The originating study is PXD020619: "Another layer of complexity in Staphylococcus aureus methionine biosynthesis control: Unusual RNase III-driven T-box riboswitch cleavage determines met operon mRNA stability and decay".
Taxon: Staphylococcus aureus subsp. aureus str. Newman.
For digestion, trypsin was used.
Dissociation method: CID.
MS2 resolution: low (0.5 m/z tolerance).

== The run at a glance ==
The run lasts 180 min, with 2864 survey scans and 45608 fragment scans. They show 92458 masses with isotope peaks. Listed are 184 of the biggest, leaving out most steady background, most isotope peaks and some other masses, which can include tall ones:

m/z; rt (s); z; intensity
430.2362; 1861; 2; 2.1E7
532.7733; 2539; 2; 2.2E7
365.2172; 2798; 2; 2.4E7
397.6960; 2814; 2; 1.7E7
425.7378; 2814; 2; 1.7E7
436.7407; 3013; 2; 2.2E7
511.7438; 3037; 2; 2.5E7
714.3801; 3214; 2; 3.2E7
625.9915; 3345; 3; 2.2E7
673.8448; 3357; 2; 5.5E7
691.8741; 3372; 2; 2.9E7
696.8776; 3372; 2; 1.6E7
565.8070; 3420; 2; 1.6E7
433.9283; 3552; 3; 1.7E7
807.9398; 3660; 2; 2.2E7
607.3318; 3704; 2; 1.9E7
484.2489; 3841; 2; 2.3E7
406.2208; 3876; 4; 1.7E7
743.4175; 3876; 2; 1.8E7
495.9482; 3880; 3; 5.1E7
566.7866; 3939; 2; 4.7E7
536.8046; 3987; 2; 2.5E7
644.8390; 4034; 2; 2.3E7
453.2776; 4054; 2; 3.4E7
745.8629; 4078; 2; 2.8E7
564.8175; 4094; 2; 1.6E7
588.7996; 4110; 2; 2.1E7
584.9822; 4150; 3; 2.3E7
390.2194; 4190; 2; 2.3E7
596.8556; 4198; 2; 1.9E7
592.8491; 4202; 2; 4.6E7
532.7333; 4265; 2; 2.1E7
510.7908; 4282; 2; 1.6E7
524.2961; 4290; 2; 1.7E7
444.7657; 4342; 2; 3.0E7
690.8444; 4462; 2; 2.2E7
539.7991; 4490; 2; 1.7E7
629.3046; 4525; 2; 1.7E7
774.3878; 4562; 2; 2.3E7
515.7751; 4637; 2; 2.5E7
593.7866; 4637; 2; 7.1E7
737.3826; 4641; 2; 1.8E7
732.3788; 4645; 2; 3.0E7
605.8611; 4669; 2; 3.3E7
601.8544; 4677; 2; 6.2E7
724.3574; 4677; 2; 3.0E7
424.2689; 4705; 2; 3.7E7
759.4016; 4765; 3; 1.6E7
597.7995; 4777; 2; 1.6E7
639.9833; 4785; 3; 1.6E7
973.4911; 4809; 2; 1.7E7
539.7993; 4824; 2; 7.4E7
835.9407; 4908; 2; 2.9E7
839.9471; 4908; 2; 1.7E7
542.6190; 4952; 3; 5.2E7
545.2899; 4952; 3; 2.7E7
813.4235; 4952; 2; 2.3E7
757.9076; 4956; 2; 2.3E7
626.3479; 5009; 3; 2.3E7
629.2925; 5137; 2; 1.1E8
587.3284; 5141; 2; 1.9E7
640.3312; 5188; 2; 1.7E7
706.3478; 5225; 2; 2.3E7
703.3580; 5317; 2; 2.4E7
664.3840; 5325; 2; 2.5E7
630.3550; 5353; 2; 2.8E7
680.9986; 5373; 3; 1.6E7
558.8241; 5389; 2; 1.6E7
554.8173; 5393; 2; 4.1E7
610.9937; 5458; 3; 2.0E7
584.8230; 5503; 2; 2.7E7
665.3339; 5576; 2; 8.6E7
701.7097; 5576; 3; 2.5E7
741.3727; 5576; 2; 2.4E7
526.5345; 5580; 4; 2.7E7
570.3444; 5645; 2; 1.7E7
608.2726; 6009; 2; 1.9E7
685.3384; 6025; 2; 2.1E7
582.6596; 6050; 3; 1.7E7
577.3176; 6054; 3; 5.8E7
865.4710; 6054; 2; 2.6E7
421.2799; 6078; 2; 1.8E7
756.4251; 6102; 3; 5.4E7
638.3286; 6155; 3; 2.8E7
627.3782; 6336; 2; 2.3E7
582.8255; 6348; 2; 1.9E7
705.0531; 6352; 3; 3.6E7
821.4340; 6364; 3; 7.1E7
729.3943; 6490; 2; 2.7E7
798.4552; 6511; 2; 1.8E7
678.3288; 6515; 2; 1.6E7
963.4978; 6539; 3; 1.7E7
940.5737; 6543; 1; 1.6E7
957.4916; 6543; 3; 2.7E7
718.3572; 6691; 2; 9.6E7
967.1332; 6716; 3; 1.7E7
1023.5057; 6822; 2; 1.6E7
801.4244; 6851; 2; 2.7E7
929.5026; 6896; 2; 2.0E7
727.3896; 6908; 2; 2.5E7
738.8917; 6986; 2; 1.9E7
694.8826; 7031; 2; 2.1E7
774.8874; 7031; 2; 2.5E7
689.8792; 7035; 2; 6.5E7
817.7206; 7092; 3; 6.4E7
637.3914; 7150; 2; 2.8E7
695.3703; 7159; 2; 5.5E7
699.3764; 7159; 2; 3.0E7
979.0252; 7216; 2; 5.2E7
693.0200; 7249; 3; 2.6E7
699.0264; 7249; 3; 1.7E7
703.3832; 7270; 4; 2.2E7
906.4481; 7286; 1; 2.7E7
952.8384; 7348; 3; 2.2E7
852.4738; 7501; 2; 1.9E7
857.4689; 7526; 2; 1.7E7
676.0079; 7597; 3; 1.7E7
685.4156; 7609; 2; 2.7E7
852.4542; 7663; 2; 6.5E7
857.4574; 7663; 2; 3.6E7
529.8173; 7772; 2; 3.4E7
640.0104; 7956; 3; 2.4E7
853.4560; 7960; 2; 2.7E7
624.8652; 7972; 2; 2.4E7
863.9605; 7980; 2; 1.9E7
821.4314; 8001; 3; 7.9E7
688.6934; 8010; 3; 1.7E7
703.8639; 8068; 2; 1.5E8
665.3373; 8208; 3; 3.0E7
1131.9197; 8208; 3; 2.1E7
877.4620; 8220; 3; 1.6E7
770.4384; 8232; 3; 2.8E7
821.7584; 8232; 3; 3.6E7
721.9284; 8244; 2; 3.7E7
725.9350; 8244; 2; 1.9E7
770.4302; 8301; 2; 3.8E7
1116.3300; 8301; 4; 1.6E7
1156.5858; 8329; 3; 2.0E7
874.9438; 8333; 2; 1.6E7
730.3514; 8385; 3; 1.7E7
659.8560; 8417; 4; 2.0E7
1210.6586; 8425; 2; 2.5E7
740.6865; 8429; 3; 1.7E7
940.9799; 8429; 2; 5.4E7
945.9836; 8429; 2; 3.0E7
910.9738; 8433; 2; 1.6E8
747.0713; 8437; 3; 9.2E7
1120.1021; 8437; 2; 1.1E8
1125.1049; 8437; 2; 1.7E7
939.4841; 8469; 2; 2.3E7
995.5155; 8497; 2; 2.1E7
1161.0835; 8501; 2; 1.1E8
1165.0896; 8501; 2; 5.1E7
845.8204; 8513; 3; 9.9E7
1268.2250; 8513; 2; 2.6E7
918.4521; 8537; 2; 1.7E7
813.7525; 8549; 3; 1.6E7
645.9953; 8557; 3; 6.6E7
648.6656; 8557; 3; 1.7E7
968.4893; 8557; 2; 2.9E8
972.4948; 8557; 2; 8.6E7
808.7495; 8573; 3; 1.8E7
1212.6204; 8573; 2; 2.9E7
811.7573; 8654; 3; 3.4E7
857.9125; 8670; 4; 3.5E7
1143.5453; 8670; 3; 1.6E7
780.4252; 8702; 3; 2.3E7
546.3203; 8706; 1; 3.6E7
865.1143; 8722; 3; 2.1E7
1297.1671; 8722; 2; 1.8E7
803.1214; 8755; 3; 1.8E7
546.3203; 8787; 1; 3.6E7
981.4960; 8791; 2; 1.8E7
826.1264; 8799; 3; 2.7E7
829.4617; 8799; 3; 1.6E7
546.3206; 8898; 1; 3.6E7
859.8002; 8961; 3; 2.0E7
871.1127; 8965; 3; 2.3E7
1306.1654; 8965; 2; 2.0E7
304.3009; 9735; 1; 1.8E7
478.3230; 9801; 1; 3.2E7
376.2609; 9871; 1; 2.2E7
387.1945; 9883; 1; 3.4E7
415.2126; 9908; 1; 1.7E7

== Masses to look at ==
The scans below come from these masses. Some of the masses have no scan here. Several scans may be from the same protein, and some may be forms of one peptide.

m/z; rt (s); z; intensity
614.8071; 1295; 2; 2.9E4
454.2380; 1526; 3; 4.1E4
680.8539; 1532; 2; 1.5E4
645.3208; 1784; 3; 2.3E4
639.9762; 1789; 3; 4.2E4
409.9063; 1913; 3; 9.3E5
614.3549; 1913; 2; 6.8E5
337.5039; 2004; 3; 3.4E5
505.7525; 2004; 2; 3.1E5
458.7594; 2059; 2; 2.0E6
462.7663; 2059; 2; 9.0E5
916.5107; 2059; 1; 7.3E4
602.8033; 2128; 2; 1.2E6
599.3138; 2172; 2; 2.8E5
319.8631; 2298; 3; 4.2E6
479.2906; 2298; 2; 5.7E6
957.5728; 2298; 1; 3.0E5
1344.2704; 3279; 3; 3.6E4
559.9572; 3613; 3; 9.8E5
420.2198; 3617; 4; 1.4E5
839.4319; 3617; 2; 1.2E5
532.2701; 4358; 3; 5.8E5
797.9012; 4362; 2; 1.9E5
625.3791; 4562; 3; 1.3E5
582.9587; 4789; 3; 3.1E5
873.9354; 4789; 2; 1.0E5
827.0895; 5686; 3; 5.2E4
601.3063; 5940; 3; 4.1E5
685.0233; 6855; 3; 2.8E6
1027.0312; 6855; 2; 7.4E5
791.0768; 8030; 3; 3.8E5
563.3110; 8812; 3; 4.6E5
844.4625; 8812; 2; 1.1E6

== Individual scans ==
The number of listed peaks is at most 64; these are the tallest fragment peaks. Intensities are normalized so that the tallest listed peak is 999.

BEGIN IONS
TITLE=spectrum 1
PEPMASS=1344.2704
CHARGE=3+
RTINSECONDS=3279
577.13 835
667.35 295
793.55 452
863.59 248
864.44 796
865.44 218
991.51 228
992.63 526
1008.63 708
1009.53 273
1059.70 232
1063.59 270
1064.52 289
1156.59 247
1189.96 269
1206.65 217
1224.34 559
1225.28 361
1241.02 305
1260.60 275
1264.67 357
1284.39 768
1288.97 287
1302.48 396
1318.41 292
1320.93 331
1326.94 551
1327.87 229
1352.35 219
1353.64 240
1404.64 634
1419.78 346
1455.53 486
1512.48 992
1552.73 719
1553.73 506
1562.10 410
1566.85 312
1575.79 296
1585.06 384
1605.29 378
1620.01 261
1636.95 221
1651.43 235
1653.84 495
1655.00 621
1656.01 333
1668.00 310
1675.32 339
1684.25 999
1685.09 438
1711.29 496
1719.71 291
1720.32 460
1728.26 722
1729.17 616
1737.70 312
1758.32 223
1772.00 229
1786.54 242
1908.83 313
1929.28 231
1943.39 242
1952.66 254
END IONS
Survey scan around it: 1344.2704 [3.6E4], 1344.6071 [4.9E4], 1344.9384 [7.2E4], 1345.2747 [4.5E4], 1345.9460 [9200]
Annotated peaks: 577.13 y(5), 793.55 y(7), 864.44 y(8), 992.63 y(9), 1063.59 y(10), 1264.67 y(12), 1552.73 y(15), 1653.84 y(16), 1908.83 y(38)(2+), 1189.96 b(24)(2+), 1620.01 b(33)(2+), 1929.28 b(39)(2+), 991.51 b(11)-H2O, 1206.65 b(13)-H2O, 865.44 y(8) M+1, 1553.73 y(15) M+1
Plausible peptides:
1. KSGSTGFGTSVNTSSNATSKDESFTSNSSNAQATDSVSER (90%)
From: Cell division protein FtsZ (ftsZ, P0A031)

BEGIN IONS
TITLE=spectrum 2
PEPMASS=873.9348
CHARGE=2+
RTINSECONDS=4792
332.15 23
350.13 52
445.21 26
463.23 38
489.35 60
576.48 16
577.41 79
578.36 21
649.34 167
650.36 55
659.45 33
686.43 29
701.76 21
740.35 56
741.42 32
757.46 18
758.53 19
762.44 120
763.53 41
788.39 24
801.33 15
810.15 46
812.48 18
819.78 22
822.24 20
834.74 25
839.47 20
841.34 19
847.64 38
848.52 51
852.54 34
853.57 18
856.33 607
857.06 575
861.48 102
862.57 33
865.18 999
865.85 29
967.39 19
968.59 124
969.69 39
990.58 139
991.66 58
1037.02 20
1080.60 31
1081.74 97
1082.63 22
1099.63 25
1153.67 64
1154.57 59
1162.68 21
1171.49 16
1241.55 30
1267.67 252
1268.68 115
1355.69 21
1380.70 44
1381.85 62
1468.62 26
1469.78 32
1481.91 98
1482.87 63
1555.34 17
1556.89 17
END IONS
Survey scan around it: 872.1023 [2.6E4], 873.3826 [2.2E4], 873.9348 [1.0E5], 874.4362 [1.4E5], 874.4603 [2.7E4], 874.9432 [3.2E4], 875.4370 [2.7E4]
Annotated peaks: 489.35 y(4), 649.34 y(5), 762.44 y(6), 861.48 y(7), 990.58 y(8), 1153.67 y(9), 1267.67 y(10), 1380.70 y(11), 1481.91 y(12), 810.15 y(13)(2+), 757.46 b(6), 350.13 b(3)-NH3, 463.23 b(4)-NH3, 740.35 b(6)-NH3, 968.59 b(8)-NH3, 1080.60 b(9)-H2O, 1241.55 b(10)-NH3, 1355.69 b(11)-NH3, 865.18 precursor-H2O(2+), 650.36 y(5) M+1, 763.53 y(6) M+1, 862.57 y(7) M+1, 969.69 b(8)-NH3 M+1, 991.66 y(8) M+1, 1154.57 y(9) M+1, 1268.68 y(10) M+1, 1482.87 y(12) M+1
Plausible peptides:
1. QHTINYEVLC[+57.0215]NLSR (99%)
From: Alanine racemase (alr, A6QIR5) (or a close relative)

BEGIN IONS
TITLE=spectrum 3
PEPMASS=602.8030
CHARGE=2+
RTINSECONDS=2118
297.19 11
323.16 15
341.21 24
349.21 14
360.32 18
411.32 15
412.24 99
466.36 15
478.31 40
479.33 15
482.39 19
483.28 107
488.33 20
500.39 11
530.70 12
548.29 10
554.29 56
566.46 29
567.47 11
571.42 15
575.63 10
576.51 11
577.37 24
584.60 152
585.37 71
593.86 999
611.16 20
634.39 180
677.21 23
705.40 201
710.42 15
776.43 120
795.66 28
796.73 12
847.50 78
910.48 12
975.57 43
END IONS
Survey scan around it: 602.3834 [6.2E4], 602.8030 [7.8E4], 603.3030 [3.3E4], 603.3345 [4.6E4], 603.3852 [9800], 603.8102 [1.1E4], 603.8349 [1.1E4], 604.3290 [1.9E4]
Annotated peaks: 349.21 y(3), 478.31 y(4), 577.37 y(5), 634.39 y(6), 705.40 y(7), 776.43 y(8), 847.50 y(9), 975.57 y(10), 488.33 y(10)(2+), 341.21 b(3)-NH3, 412.24 b(4)-NH3, 483.28 b(5)-NH3, 554.29 b(6)-NH3, 593.86 precursor-H2O(2+), 479.33 y(4) M+1
Plausible peptides:
1. QTQAAAGVEAMK (99%)
From: Cell division protein FtsZ (ftsZ, P0A031)

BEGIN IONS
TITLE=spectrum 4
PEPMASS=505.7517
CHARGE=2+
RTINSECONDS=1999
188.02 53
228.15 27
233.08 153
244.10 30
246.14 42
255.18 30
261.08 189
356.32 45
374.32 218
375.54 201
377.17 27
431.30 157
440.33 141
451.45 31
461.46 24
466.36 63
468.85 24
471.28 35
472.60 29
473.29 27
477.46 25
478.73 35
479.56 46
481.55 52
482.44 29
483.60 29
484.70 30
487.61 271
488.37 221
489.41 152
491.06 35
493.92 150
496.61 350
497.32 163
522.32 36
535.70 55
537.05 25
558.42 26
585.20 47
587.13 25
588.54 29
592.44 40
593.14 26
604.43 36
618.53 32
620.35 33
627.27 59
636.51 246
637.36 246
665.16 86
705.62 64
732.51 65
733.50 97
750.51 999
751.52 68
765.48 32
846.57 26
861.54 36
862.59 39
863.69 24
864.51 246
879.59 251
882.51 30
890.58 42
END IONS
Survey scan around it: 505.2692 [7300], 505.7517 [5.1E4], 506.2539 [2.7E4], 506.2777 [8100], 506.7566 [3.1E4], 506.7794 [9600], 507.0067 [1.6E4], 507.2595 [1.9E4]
Annotated peaks: 374.32 y(3), 489.41 y(4), 636.51 y(5), 750.51 y(6), 879.59 y(7), 440.33 y(7)(2+), 261.08 b(2), 522.32 b(4), 637.36 b(5), 765.48 b(6), 864.51 b(7), 618.53 y(5)-H2O, 732.51 y(6)-H2O, 733.50 y(6)-NH3, 861.54 y(7)-H2O, 862.59 y(7)-NH3, 431.30 y(7)-H2O(2+), 620.35 b(5)-NH3, 846.57 b(7)-H2O, 233.08 a(2), 496.61 precursor-H2O(2+), 751.52 y(6) M+1, 863.69 y(7)-NH3 M+1
Plausible peptides:
1. MENFDKVK (99%)
From: Acyl carrier protein (acpP, A6QGD2)

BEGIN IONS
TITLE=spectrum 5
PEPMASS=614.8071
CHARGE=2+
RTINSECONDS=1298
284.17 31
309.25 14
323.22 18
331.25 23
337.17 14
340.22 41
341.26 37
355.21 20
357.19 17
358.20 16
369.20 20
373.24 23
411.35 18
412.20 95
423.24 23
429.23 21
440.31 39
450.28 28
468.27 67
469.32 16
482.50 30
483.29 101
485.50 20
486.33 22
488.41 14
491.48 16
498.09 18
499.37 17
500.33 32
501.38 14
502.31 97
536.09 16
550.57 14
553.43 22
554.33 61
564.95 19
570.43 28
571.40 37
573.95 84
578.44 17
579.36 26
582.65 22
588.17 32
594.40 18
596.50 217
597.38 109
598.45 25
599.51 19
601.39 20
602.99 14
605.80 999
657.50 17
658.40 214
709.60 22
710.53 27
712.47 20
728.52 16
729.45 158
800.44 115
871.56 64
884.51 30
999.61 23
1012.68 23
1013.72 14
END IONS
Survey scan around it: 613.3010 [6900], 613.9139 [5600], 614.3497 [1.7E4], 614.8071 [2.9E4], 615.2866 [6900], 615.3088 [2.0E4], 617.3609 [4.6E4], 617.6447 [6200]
Relative to scan 3, this peptide measures about 24.01 Da heavier. Moved by the same mass: that scan's y(3) to 373.24, y(4) to 502.31, y(5) to 601.39, y(6) to 658.40, y(7) to 729.45.
Annotated peaks: 373.24 y(3), 502.31 y(4), 601.39 y(5), 658.40 y(6), 729.45 y(7), 800.44 y(8), 871.56 y(9), 999.61 y(10), 429.23 b(4), 500.33 b(5), 571.40 b(6), 284.17 y(2)-H2O, 355.21 y(3)-H2O, 712.47 y(7)-NH3, 340.22 b(3)-H2O, 412.20 b(4)-NH3, 483.29 b(5)-NH3, 553.43 b(6)-H2O, 554.33 b(6)-NH3, 605.80 precursor-H2O(2+), 501.38 b(5) M+1
Plausible peptides:
1. QTQAAAGVEAM[+15.9949]K[+8.0142] (99%)
From: Cell division protein FtsZ (ftsZ, P0A031)

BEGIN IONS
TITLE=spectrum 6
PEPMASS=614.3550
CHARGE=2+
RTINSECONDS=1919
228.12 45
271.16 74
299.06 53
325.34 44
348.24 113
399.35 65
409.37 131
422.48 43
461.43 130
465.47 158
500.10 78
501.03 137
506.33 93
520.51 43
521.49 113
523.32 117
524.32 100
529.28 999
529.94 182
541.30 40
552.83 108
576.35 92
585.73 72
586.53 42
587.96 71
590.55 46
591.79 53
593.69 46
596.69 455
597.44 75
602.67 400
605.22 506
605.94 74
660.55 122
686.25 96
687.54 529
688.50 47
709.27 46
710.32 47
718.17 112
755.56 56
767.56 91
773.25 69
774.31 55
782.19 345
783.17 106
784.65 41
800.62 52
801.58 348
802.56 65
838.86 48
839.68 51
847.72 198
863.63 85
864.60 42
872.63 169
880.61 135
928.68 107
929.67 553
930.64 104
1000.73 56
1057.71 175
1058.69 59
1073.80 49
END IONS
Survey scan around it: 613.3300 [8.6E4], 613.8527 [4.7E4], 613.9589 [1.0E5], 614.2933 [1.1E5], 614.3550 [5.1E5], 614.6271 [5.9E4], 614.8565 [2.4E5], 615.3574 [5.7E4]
Annotated peaks: 348.24 y(3), 461.43 y(4), 590.55 y(5), 687.54 y(6), 801.58 y(7), 872.63 y(8), 929.67 y(9), 465.47 y(9)(2+), 1000.73 y(10), 501.03 y(10)(2+), 1057.71 y(11), 529.28 y(11)(2+), 228.12 b(3), 541.30 b(7), 767.56 b(9), 880.61 b(10), 1073.80 b(12), 784.65 y(7)-NH3, 409.37 b(6)-H2O, 523.32 b(7)-H2O, 399.35 a(6), 605.22 precursor-H2O(2+), 688.50 y(6) M+1, 802.56 y(7) M+1, 930.64 y(9) M+1, 1058.69 y(11) M+1
Plausible peptides:
1. GLGAGANPEIGK[+8.0142]K[+8.0142] (99%)
From: Cell division protein FtsZ (ftsZ, P0A031)

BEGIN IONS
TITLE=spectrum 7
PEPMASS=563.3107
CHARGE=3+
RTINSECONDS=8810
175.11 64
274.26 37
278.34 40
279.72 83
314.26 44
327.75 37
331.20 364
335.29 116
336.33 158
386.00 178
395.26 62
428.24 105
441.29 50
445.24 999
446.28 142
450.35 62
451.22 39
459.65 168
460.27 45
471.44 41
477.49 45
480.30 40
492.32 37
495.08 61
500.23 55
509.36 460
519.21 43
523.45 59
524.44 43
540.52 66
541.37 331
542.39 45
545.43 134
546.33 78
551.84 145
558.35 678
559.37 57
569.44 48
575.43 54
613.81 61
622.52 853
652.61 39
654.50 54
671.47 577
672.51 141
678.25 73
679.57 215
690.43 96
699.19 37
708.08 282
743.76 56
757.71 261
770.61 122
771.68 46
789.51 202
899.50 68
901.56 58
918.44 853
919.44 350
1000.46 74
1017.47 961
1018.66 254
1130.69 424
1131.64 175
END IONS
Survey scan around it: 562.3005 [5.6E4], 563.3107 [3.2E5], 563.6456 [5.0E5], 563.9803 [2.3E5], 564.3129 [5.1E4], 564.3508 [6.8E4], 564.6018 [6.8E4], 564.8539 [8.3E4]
Annotated peaks: 175.11 y(1), 274.26 y(2), 331.20 y(3), 445.24 y(4), 558.35 y(5), 279.72 y(5)(2+), 671.47 y(6), 336.33 y(6)(2+), 770.61 y(7), 386.00 y(7)(2+), 899.50 y(8), 450.35 y(8)(2+), 575.43 b(4), 690.43 b(5), 789.51 b(6), 918.44 b(7), 459.65 b(7)(2+), 1017.47 b(8), 509.36 b(8)(2+), 1130.69 b(9), 622.52 b(10)(2+), 679.57 b(11)(2+), 708.08 b(12)(2+), 757.71 b(13)(2+), 314.26 y(3)-NH3, 428.24 y(4)-NH3, 441.29 y(8)-H2O(2+), 1000.46 b(8)-NH3, 446.28 y(4) M+1, 559.37 y(5) M+1, 672.51 y(6) M+1, 771.68 y(7) M+1, 919.44 b(7) M+1, 1018.66 b(8) M+1, 1131.64 b(9) M+1
Plausible peptides:
1. WFLQDVEVLINGVR (99%)
From: RNA binding protein involved in ribosome maturation (rapA, A0A7I0YLW8)

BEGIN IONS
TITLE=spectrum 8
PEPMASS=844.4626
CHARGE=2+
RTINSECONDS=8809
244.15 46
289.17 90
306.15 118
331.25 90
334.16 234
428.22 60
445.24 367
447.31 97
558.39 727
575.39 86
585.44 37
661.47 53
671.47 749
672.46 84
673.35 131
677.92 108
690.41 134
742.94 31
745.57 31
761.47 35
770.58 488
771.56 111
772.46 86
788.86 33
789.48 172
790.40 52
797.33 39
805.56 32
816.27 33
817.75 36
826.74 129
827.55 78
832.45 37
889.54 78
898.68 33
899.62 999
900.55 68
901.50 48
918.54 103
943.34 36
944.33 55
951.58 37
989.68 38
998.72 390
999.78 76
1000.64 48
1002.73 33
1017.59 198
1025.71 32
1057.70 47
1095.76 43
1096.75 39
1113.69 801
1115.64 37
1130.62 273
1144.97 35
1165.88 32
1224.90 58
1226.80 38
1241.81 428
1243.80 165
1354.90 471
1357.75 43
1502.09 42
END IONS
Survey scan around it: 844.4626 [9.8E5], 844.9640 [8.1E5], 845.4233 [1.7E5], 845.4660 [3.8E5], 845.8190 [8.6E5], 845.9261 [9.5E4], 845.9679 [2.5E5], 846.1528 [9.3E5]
Same neutral mass as scan 7, in a different charge state and at about the same time. Recurring here: that scan's b(8), b(9), y(3), y(4), y(5), y(6), y(7) and y(8).
Annotated peaks: 331.25 y(3), 445.24 y(4), 558.39 y(5), 671.47 y(6), 770.58 y(7), 899.62 y(8), 998.72 y(9), 1113.69 y(10), 1241.81 y(11), 1354.90 y(12), 677.92 y(12)(2+), 334.16 b(2), 447.31 b(3), 575.39 b(4), 690.41 b(5), 789.48 b(6), 918.54 b(7), 1017.59 b(8), 1130.62 b(9), 1243.80 b(10), 1357.75 b(11), 428.22 y(4)-NH3, 1095.76 y(10)-H2O, 673.35 b(5)-NH3, 1226.80 b(10)-NH3, 306.15 a(2), 761.47 a(6), 989.68 a(8), 790.40 b(6) M+1, 999.78 y(9) M+1
Plausible peptides:
1. WFLQDVEVLINGVR (99%)
From: RNA binding protein involved in ribosome maturation (rapA, A0A7I0YLW8)

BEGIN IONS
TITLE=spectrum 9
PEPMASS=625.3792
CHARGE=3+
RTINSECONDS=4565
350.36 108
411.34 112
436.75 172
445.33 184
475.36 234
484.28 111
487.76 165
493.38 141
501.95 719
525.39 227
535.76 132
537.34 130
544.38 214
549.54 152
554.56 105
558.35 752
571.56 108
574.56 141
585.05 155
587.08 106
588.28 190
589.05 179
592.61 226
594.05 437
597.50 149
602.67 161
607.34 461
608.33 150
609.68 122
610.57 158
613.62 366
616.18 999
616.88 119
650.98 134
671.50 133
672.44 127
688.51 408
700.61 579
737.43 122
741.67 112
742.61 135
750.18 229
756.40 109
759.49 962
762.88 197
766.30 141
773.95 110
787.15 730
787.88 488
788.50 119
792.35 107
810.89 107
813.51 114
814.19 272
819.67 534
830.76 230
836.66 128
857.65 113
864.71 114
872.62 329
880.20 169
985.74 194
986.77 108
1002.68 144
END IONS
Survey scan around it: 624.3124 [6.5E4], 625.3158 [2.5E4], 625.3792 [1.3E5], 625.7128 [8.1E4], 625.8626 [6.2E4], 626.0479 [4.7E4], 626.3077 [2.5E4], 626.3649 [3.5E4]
Annotated peaks: 475.36 y(4), 574.56 y(5), 688.51 y(6), 759.49 y(7), 872.62 y(8), 985.74 y(9), 607.34 y(11)(2+), 819.67 y(15)(2+), 350.36 b(3), 445.33 b(8)(2+), 1002.68 b(9), 501.95 b(9)(2+), 558.35 b(10)(2+), 594.05 b(11)(2+), 700.61 b(13)(2+), 750.18 b(14)(2+), 814.19 b(15)(2+), 864.71 b(16)(2+), 671.50 y(6)-NH3, 986.77 y(9) M+1
Plausible peptides:
1. VHLKPSVQLIANVVQTK (99%)
From: Alanine racemase (alr, A6QIR5) (or a close relative)

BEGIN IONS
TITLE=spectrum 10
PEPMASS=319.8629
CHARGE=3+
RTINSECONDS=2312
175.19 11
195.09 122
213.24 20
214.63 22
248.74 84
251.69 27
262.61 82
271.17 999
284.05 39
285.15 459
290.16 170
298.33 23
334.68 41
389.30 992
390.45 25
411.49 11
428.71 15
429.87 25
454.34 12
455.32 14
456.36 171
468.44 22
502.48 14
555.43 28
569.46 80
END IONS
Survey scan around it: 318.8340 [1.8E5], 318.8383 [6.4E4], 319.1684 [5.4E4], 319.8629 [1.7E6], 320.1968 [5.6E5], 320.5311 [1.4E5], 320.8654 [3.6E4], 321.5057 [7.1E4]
Annotated peaks: 175.19 y(1), 290.16 y(2), 389.30 y(3), 195.09 y(3)(2+), 251.69 y(4)(2+), 429.87 y(7)(2+), 456.36 b(4), 569.46 b(5), 285.15 b(5)(2+), 334.68 b(6)(2+), 390.45 y(3) M+1
Plausible peptides:
1. VKDIIVDR (99%)
From: Acyl carrier protein (acpP, A6QGD2)

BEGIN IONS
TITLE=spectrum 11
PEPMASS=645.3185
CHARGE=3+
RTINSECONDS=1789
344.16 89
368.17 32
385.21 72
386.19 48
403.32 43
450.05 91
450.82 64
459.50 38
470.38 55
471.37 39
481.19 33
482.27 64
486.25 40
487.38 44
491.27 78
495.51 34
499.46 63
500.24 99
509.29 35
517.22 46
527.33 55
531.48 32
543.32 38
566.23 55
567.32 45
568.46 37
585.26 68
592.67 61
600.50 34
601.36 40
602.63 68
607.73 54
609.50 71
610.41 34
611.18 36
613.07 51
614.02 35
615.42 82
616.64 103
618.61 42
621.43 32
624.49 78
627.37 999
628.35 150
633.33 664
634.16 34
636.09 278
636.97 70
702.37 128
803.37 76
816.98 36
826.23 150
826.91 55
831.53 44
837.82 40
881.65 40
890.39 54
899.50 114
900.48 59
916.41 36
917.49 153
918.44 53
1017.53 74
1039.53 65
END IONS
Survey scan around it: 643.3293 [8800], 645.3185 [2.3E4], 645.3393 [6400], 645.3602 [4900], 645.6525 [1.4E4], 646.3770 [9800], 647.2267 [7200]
Annotated peaks: 615.42 y(6), 702.37 y(7), 917.49 y(9), 368.17 b(4), 1017.53 b(11), 616.64 b(13)(2+), 899.50 y(19)(2+) or y(9)-H2O
Plausible peptides:
1. K[+8.0142]SGSTGFGTSVNTSSNATSK[+8.0142] (99%)
From: Cell division protein FtsZ (ftsZ, P0A031)

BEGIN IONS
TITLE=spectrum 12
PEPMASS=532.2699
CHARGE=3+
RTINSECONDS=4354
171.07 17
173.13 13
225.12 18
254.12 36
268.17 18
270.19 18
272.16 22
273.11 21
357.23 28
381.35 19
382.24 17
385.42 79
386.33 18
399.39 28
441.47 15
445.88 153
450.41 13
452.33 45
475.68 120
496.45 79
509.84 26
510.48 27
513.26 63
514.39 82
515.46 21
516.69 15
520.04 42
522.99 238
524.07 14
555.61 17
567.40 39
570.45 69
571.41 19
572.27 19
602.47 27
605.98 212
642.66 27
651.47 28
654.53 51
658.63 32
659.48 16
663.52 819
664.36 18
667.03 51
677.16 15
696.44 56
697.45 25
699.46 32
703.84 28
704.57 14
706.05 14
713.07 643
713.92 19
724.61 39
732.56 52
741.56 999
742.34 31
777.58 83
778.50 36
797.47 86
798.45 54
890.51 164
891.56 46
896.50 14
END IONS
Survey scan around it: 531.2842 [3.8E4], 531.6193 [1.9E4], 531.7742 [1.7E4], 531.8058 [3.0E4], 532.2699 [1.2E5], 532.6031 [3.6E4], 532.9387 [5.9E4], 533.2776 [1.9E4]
Annotated peaks: 452.33 y(4), 567.40 y(5), 696.44 y(6), 797.47 y(7), 399.39 y(7)(2+), 896.50 y(8), 570.45 y(10)(2+), 605.98 y(11)(2+), 663.52 y(12)(2+), 713.07 y(13)(2+), 475.68 y(13)(3+), 741.56 y(14)(2+), 385.42 b(4), 699.46 b(7), 651.47 b(13)(2+), 386.33 b(4) M+1, 697.45 y(6) M+1
Plausible peptides:
1. LGVDADKVTEDASFK (99%)
From: Acyl carrier protein (acpP, A6QGD2)

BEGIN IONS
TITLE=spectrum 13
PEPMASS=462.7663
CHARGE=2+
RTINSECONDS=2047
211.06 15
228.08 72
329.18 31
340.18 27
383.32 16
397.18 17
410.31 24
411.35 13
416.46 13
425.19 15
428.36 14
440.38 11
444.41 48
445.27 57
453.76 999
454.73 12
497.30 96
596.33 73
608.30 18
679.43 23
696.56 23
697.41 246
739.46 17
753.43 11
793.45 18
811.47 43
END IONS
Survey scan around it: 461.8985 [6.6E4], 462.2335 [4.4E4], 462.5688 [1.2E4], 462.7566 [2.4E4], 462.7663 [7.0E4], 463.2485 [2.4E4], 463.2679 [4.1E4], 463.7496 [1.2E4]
Annotated peaks: 497.30 y(5), 596.33 y(6), 697.41 y(7), 811.47 y(8), 228.08 b(2), 329.18 b(3), 679.43 y(7)-H2O, 340.18 y(7)-H2O(2+), 410.31 b(4)-H2O, 453.76 precursor-H2O(2+)
Plausible peptides:
1. INTVGDAVK[+8.0142] (99%)
From: Acyl carrier protein (acpP, A6QGD2)

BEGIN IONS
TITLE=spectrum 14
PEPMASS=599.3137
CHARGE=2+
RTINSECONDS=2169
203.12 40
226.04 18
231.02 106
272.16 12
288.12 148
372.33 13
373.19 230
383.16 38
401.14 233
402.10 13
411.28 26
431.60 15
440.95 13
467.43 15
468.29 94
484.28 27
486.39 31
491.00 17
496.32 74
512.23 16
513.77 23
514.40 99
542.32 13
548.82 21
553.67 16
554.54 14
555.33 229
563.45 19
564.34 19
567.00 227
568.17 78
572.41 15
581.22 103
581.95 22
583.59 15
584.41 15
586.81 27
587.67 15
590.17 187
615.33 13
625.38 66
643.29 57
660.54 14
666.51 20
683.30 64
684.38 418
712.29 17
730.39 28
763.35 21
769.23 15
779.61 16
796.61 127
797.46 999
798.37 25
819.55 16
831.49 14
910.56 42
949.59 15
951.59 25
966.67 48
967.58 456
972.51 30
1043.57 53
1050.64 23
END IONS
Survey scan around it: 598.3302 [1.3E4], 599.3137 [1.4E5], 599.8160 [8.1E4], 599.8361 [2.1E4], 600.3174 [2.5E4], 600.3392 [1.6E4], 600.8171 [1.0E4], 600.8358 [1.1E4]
Annotated peaks: 411.28 y(4), 468.29 y(5), 555.33 y(6), 684.38 y(7), 797.46 y(8), 910.56 y(9), 967.58 y(10), 484.28 y(10)(2+), 548.82 y(11)(2+), 231.02 b(2), 288.12 b(3), 401.14 b(4), 514.40 b(5), 643.29 b(6), 730.39 b(7), 972.51 b(10), 1043.57 b(11), 383.16 b(4)-H2O, 496.32 b(5)-H2O, 625.38 b(6)-H2O, 203.12 a(2), 373.19 a(4), 486.39 a(5), 590.17 precursor-H2O(2+), 402.10 b(4) M+1, 798.37 y(8) M+1
Plausible peptides:
1. TEGIIESGGQAK[+8.0142] (99%)
From: RNA binding protein involved in ribosome maturation (rapA, A0A7I0YLW8)

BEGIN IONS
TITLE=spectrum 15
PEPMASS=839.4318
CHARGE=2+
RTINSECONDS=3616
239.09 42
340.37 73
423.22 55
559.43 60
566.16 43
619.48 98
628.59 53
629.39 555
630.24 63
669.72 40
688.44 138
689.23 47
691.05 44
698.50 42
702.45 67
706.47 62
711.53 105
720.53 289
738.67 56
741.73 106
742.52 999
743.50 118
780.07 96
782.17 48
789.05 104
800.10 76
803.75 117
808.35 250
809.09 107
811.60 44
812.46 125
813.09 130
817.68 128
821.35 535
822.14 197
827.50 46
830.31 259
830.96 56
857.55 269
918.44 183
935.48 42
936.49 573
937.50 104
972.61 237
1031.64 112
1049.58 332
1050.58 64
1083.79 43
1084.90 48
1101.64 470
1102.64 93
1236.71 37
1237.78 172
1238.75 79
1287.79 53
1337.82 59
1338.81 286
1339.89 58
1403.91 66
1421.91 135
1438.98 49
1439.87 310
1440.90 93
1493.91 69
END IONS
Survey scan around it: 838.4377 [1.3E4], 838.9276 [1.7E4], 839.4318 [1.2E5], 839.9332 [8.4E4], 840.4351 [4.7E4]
Annotated peaks: 629.39 y(5), 742.52 y(6), 857.55 y(7), 972.61 y(8), 1101.64 y(9), 1237.78 y(10), 619.48 y(10)(2+), 1338.81 y(11), 1439.87 y(12), 720.53 y(12)(2+), 789.05 y(13)(2+), 239.09 b(2), 340.37 b(3), 706.47 b(6), 821.35 b(7), 936.49 b(8), 1049.58 b(9), 691.05 b(12)(2+), 1493.91 b(13), 1421.91 y(12)-H2O, 711.53 y(12)-H2O(2+), 780.07 y(13)-H2O(2+), 423.22 b(4)-H2O, 559.43 b(5)-H2O, 688.44 b(6)-H2O, 918.44 b(8)-H2O, 1031.64 b(9)-H2O, 830.31 precursor-H2O(2+), 630.24 y(5) M+1, 743.50 y(6) M+1, 937.50 b(8) M+1, 1050.58 b(9) M+1, 1102.64 y(9) M+1, 1238.75 y(10) M+1, 1339.89 y(11) M+1, 1440.90 y(12) M+1
Plausible peptides:
1. THTTK[+8.0142]EDDIPSFIR[+10.0083] (99%)
From: Cell division protein FtsZ (ftsZ, P0A031)

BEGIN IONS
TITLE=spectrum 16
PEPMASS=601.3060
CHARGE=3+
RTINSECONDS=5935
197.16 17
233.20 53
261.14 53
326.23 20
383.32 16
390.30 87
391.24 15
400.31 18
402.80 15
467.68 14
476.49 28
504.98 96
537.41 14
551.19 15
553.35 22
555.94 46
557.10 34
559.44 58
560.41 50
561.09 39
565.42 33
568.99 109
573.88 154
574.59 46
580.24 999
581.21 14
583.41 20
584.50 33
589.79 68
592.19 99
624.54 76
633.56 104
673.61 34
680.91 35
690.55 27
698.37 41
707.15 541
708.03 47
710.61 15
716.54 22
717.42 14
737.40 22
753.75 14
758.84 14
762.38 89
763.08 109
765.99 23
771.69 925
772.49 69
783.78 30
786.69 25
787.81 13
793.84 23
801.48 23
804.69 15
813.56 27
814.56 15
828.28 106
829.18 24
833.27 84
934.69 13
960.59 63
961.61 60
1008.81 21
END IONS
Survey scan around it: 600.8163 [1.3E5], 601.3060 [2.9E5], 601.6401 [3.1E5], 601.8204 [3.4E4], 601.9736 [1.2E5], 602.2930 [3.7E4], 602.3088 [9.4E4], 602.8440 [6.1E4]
Annotated peaks: 553.35 y(5), 690.55 y(6), 476.49 y(8)(2+), 504.98 y(9)(2+), 568.99 y(10)(2+), 633.56 y(11)(2+), 707.15 y(12)(2+), 771.69 y(13)(2+), 828.28 y(14)(2+), 261.14 b(2), 390.30 b(3), 762.38 y(13)-H2O(2+), 833.27 b(7)-H2O, 233.20 a(2), 391.24 b(3) M+1
Plausible peptides:
1. M[+15.9949]LEFEQGFNHLATLK[+8.0142] (99%)
From: Cell division protein FtsZ (ftsZ, P0A031)

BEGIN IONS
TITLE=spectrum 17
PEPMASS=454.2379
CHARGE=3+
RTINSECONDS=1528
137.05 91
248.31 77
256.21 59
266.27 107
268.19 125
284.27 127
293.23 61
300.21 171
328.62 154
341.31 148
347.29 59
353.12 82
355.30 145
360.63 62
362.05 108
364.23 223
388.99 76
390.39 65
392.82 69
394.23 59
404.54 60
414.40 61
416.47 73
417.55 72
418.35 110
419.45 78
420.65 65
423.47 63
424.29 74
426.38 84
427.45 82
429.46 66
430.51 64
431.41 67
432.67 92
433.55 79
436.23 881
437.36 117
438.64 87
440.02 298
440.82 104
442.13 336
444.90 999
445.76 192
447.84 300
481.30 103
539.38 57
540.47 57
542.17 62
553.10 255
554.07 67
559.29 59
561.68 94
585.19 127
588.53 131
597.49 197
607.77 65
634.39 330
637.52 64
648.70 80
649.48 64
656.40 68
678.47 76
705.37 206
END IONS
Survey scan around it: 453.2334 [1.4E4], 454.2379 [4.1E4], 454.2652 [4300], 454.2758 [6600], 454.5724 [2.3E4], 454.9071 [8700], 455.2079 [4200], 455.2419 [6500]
Annotated peaks: 634.39 y(6), 705.37 y(7), 353.12 y(7)(2+), 424.29 y(9)(2+), 585.19 b(5), 656.40 b(6), 328.62 b(6)(2+), 364.23 b(7)(2+), 392.82 b(8)(2+), 442.13 b(9)(2+), 607.77 b(12)(2+), 559.29 y(5)-H2O, 268.19 b(2)-NH3, 355.30 b(7)-H2O(2+)
Plausible peptides:
1. RQTQAAAGVEAMK (99%)
From: Cell division protein FtsZ (ftsZ, P0A031)

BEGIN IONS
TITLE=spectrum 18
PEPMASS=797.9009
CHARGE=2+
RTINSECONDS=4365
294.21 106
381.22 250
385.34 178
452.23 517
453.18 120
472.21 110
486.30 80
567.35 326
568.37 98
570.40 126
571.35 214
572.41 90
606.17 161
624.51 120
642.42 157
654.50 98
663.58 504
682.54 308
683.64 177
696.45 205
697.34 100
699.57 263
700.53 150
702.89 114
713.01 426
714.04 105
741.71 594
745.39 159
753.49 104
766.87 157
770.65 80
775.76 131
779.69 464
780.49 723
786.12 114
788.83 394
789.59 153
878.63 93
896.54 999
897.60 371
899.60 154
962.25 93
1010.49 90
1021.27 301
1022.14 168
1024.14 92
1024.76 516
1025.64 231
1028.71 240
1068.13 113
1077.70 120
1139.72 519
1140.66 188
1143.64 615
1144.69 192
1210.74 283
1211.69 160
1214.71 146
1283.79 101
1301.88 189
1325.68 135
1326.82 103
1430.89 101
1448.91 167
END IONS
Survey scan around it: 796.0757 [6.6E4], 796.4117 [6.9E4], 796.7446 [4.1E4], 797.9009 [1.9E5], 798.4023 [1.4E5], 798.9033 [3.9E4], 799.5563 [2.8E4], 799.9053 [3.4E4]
The same neutral mass as scan 12, in a different charge state and at about the same time. The peaks in common include scan 12's y(5), y(6), y(8), y(10)(2+), y(11)(2+), y(12)(2+), y(13)(2+) and y(14)(2+).
Annotated peaks: 294.21 y(2), 381.22 y(3), 452.23 y(4), 567.35 y(5), 696.45 y(6), 896.54 y(8), 1024.76 y(9), 1139.72 y(10), 570.40 y(10)(2+), 1210.74 y(11), 606.17 y(11)(2+), 1325.68 y(12), 663.58 y(12)(2+), 713.01 y(13)(2+), 741.71 y(14)(2+), 385.34 b(4), 571.35 b(6), 699.57 b(7), 899.60 b(9), 1028.71 b(10), 1143.64 b(11), 1214.71 b(12), 1301.88 b(13), 1448.91 b(14), 1283.79 b(13)-H2O, 1430.89 b(14)-H2O, 780.49 b(8)-H2O or y(7)-NH3, 788.83 precursor-H2O(2+), 453.18 y(4) M+1, 568.37 y(5) M+1, 572.41 b(6) M+1, 697.34 y(6) M+1, 700.53 b(7) M+1, 897.60 y(8) M+1, 1025.64 y(9) M+1, 1140.66 y(10) M+1, 1144.69 b(11) M+1, 1211.69 y(11) M+1, 1326.82 y(12) M+1
Plausible peptides:
1. LGVDADKVTEDASFK (99%)
From: Acyl carrier protein (acpP, A6QGD2)

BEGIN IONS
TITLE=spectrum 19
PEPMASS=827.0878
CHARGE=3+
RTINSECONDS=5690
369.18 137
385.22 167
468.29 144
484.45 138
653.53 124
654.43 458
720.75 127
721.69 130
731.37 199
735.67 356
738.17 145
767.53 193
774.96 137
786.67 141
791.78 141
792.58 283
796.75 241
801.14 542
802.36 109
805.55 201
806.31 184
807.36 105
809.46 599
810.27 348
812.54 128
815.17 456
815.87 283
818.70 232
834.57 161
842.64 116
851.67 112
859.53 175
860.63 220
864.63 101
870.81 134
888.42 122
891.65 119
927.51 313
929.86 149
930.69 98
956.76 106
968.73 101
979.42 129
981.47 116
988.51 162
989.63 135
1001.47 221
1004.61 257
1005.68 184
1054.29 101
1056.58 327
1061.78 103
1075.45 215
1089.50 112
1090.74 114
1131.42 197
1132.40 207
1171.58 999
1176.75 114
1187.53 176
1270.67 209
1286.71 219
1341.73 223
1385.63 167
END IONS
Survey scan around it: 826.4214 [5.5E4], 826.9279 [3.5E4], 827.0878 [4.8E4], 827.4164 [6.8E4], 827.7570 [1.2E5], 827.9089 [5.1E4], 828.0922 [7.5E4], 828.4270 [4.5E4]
Annotated peaks: 731.37 y(7), 859.53 y(8), 988.51 y(9), 1089.50 y(10), 929.86 y(18)(2+), 735.67 b(6), 834.57 b(7), 891.65 b(8), 1004.61 b(9), 1061.78 b(10), 1075.45 b(20)(2+), 1005.68 b(9) M+1
Plausible peptides:
1. KGYC[+57.0215]LLVGIGQNSTEQDADVIAK (99%)
From: D-aminoacyl-tRNA deacylase (dtd, A6QHH5)

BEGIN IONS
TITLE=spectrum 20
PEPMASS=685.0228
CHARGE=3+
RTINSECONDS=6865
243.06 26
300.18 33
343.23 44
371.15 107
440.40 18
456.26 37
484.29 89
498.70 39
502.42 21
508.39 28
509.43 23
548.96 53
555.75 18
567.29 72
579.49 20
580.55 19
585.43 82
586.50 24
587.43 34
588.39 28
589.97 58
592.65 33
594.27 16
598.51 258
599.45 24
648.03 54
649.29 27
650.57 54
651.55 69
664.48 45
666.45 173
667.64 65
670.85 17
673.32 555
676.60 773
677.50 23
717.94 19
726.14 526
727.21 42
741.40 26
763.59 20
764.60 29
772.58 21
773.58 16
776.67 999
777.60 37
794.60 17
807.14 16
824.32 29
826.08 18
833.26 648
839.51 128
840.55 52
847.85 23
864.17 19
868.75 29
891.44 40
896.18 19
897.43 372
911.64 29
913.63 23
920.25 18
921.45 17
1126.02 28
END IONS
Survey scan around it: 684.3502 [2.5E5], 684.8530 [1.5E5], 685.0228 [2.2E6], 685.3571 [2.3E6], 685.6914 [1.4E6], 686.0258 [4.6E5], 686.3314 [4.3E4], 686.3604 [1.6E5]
Annotated peaks: 508.39 y(4), 839.51 y(7), 548.96 y(9)(2+), 676.60 y(12)(2+), 726.14 y(13)(2+), 776.67 y(14)(2+), 833.26 y(15)(2+), 868.75 y(16)(2+), 897.43 y(17)(2+), 502.42 b(5), 911.64 b(17)(2+), 343.23 y(3)-H2O, 243.06 b(2)-H2O, 300.18 b(3)-H2O, 371.15 b(4)-H2O, 585.43 b(6)-H2O, 741.40 b(8)-H2O, 484.29 b(5)-H2O or y(13)(3+), 598.51 y(10)(2+) or y(17)(3+), 586.50 b(6)-H2O M+1, 840.55 y(7) M+1
Plausible peptides:
1. EMGALTVGVVTRPFSFEGR (99%)
From: Cell division protein FtsZ (ftsZ, P0A031)

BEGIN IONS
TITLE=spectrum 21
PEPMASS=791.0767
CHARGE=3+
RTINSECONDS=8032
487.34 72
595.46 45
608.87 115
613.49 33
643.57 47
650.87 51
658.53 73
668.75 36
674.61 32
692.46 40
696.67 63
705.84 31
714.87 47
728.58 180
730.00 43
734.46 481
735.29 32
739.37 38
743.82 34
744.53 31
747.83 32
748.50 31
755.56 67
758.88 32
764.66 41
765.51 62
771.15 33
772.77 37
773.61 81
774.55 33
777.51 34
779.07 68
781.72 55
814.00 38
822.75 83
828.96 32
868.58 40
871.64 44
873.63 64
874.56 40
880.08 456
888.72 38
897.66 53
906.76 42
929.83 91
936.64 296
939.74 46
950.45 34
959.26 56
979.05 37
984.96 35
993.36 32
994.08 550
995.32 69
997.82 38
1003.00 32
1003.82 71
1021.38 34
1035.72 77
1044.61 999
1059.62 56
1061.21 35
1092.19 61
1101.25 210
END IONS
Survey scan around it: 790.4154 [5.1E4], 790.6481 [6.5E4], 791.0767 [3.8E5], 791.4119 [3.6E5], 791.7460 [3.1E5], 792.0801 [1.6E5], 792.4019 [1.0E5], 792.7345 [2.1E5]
Annotated peaks: 608.87 y(10)(2+), 822.75 y(14)(2+), 880.08 y(15)(2+), 936.64 y(16)(2+), 994.08 y(17)(2+), 1044.61 y(18)(2+), 1101.25 y(19)(2+), 734.46 y(19)(3+), 728.58 b(7) or y(19)-H2O(3+)
Plausible peptides:
1. GIITDLDNTLVGWDVKEPTER (99%)
From: Hydrolase, HAD-superfamily, subfamily IIIA (NWMN_1500, A0A0H3KD20)

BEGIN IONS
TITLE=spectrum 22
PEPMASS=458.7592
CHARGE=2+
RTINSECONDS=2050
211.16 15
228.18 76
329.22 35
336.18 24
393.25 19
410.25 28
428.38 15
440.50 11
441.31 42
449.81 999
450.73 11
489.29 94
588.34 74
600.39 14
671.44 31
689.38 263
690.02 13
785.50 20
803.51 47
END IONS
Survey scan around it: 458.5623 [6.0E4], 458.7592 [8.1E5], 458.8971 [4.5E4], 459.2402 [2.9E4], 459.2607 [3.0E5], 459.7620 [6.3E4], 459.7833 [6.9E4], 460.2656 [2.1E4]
Relative to scan 13, the neutral mass is about 8.01 Da lighter. Shared peaks include that scan's b(3). Moved by the same mass: scan 13's y(5) to 489.29, y(6) to 588.34, y(7) to 689.38, y(8) to 803.51.
Annotated peaks: 489.29 y(5), 588.34 y(6), 689.38 y(7), 803.51 y(8), 329.22 b(3), 428.38 b(4), 600.39 b(6), 785.50 y(8)-H2O, 211.16 b(2)-NH3, 410.25 b(4)-H2O, 449.81 precursor-H2O(2+)
Plausible peptides:
1. INTVGDAVK (99%)
From: Acyl carrier protein (acpP, A6QGD2)

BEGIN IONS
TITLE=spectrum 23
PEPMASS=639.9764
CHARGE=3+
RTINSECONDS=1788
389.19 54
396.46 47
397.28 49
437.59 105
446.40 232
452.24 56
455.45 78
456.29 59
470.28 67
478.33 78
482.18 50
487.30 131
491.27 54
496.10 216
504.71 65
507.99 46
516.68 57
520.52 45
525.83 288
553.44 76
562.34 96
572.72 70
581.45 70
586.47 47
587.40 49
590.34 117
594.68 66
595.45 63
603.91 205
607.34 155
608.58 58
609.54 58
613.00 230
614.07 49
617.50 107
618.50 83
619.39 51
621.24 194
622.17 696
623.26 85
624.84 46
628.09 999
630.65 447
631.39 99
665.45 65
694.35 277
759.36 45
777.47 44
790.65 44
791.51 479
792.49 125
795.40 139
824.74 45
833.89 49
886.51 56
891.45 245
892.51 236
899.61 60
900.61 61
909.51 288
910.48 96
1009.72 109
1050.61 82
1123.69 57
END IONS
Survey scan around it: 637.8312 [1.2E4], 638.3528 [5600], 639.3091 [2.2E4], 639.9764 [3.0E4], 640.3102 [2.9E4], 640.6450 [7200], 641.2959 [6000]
Annotated peaks: 607.34 y(6), 694.35 y(7), 795.40 y(8), 909.51 y(9), 665.45 b(7), 1123.69 b(12), 562.34 b(12)(2+), 613.00 b(13)(2+), 777.47 y(8)-H2O, 891.45 y(9)-H2O, 603.91 b(13)-H2O(2+)
Plausible peptides:
1. KSGSTGFGTSVNTSSNATSK (90%)
From: Cell division protein FtsZ (ftsZ, P0A031)

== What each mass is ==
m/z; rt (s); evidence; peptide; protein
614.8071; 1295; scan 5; QTQAAAGVEAM[+15.9949]K[+8.0142]; ftsZ
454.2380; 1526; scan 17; RQTQAAAGVEAMK; ftsZ
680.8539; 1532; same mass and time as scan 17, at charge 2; RQTQAAAGVEAMK; ftsZ
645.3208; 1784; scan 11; K[+8.0142]SGSTGFGTSVNTSSNATSK[+8.0142]; ftsZ
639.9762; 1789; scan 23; KSGSTGFGTSVNTSSNATSK; ftsZ
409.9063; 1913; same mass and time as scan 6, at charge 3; GLGAGANPEIGK[+8.0142]K[+8.0142]; ftsZ
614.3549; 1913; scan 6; GLGAGANPEIGK[+8.0142]K[+8.0142]; ftsZ
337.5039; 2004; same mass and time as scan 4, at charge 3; MENFDKVK; acpP
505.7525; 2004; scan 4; MENFDKVK; acpP
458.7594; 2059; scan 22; INTVGDAVK; acpP
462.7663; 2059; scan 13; INTVGDAVK[+8.0142]; acpP
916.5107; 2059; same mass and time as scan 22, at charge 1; INTVGDAVK; acpP
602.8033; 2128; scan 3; QTQAAAGVEAMK; ftsZ
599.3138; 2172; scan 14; TEGIIESGGQAK[+8.0142]; rapA
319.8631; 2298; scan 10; VKDIIVDR; acpP
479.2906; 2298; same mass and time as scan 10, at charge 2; VKDIIVDR; acpP
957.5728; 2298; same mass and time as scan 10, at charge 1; VKDIIVDR; acpP
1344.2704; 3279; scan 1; KSGSTGFGTSVNTSSNATSKDESFTSNSSNAQATDSVSER; ftsZ
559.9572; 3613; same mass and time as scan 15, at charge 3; THTTK[+8.0142]EDDIPSFIR[+10.0083]; ftsZ
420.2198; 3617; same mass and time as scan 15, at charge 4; THTTK[+8.0142]EDDIPSFIR[+10.0083]; ftsZ
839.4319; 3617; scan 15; THTTK[+8.0142]EDDIPSFIR[+10.0083]; ftsZ
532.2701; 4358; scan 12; LGVDADKVTEDASFK; acpP
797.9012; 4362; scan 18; LGVDADKVTEDASFK; acpP
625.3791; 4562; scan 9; VHLKPSVQLIANVVQTK; alr (or a close relative)
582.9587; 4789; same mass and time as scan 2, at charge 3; QHTINYEVLC[+57.0215]NLSR; alr (or a close relative)
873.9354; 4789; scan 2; QHTINYEVLC[+57.0215]NLSR; alr (or a close relative)
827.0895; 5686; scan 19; KGYC[+57.0215]LLVGIGQNSTEQDADVIAK; dtd
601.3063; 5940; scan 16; M[+15.9949]LEFEQGFNHLATLK[+8.0142]; ftsZ
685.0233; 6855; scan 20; EMGALTVGVVTRPFSFEGR; ftsZ
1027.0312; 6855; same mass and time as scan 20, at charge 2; EMGALTVGVVTRPFSFEGR; ftsZ
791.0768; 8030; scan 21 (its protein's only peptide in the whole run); GIITDLDNTLVGWDVKEPTER; Hydrolase, HAD-superfamily, subfamily IIIA (A0A0H3KD20) (rests on one peptide)
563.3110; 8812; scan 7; WFLQDVEVLINGVR; rapA
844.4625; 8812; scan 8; WFLQDVEVLINGVR; rapA

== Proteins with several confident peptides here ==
- Scans 1, 3, 5, 6, 11, 15, 16, 17, 20 and 23: 8 peptides of Cell division protein FtsZ (ftsZ, P0A031). These scans cover residues 1-15, 68-80, 123-141, 143-155 and 325-378 of its 390 residues.
- Scans 2 and 9: 2 peptides of Alanine racemase (alr, A6QIR5). These scans cover residues 239-255 and 349-362 of its 382 residues. Each could also come from a close relative.
- Scans 4, 10, 12, 13, 18 and 22: 4 peptides of Acyl carrier protein (acpP, A6QGD2). These scans cover residues 1-29 and 62-70 of its 77 residues.
- Scans 7, 8 and 14: 2 peptides of RNA binding protein involved in ribosome maturation (rapA, A0A7I0YLW8). These scans cover residues 19-44 of its 78 residues.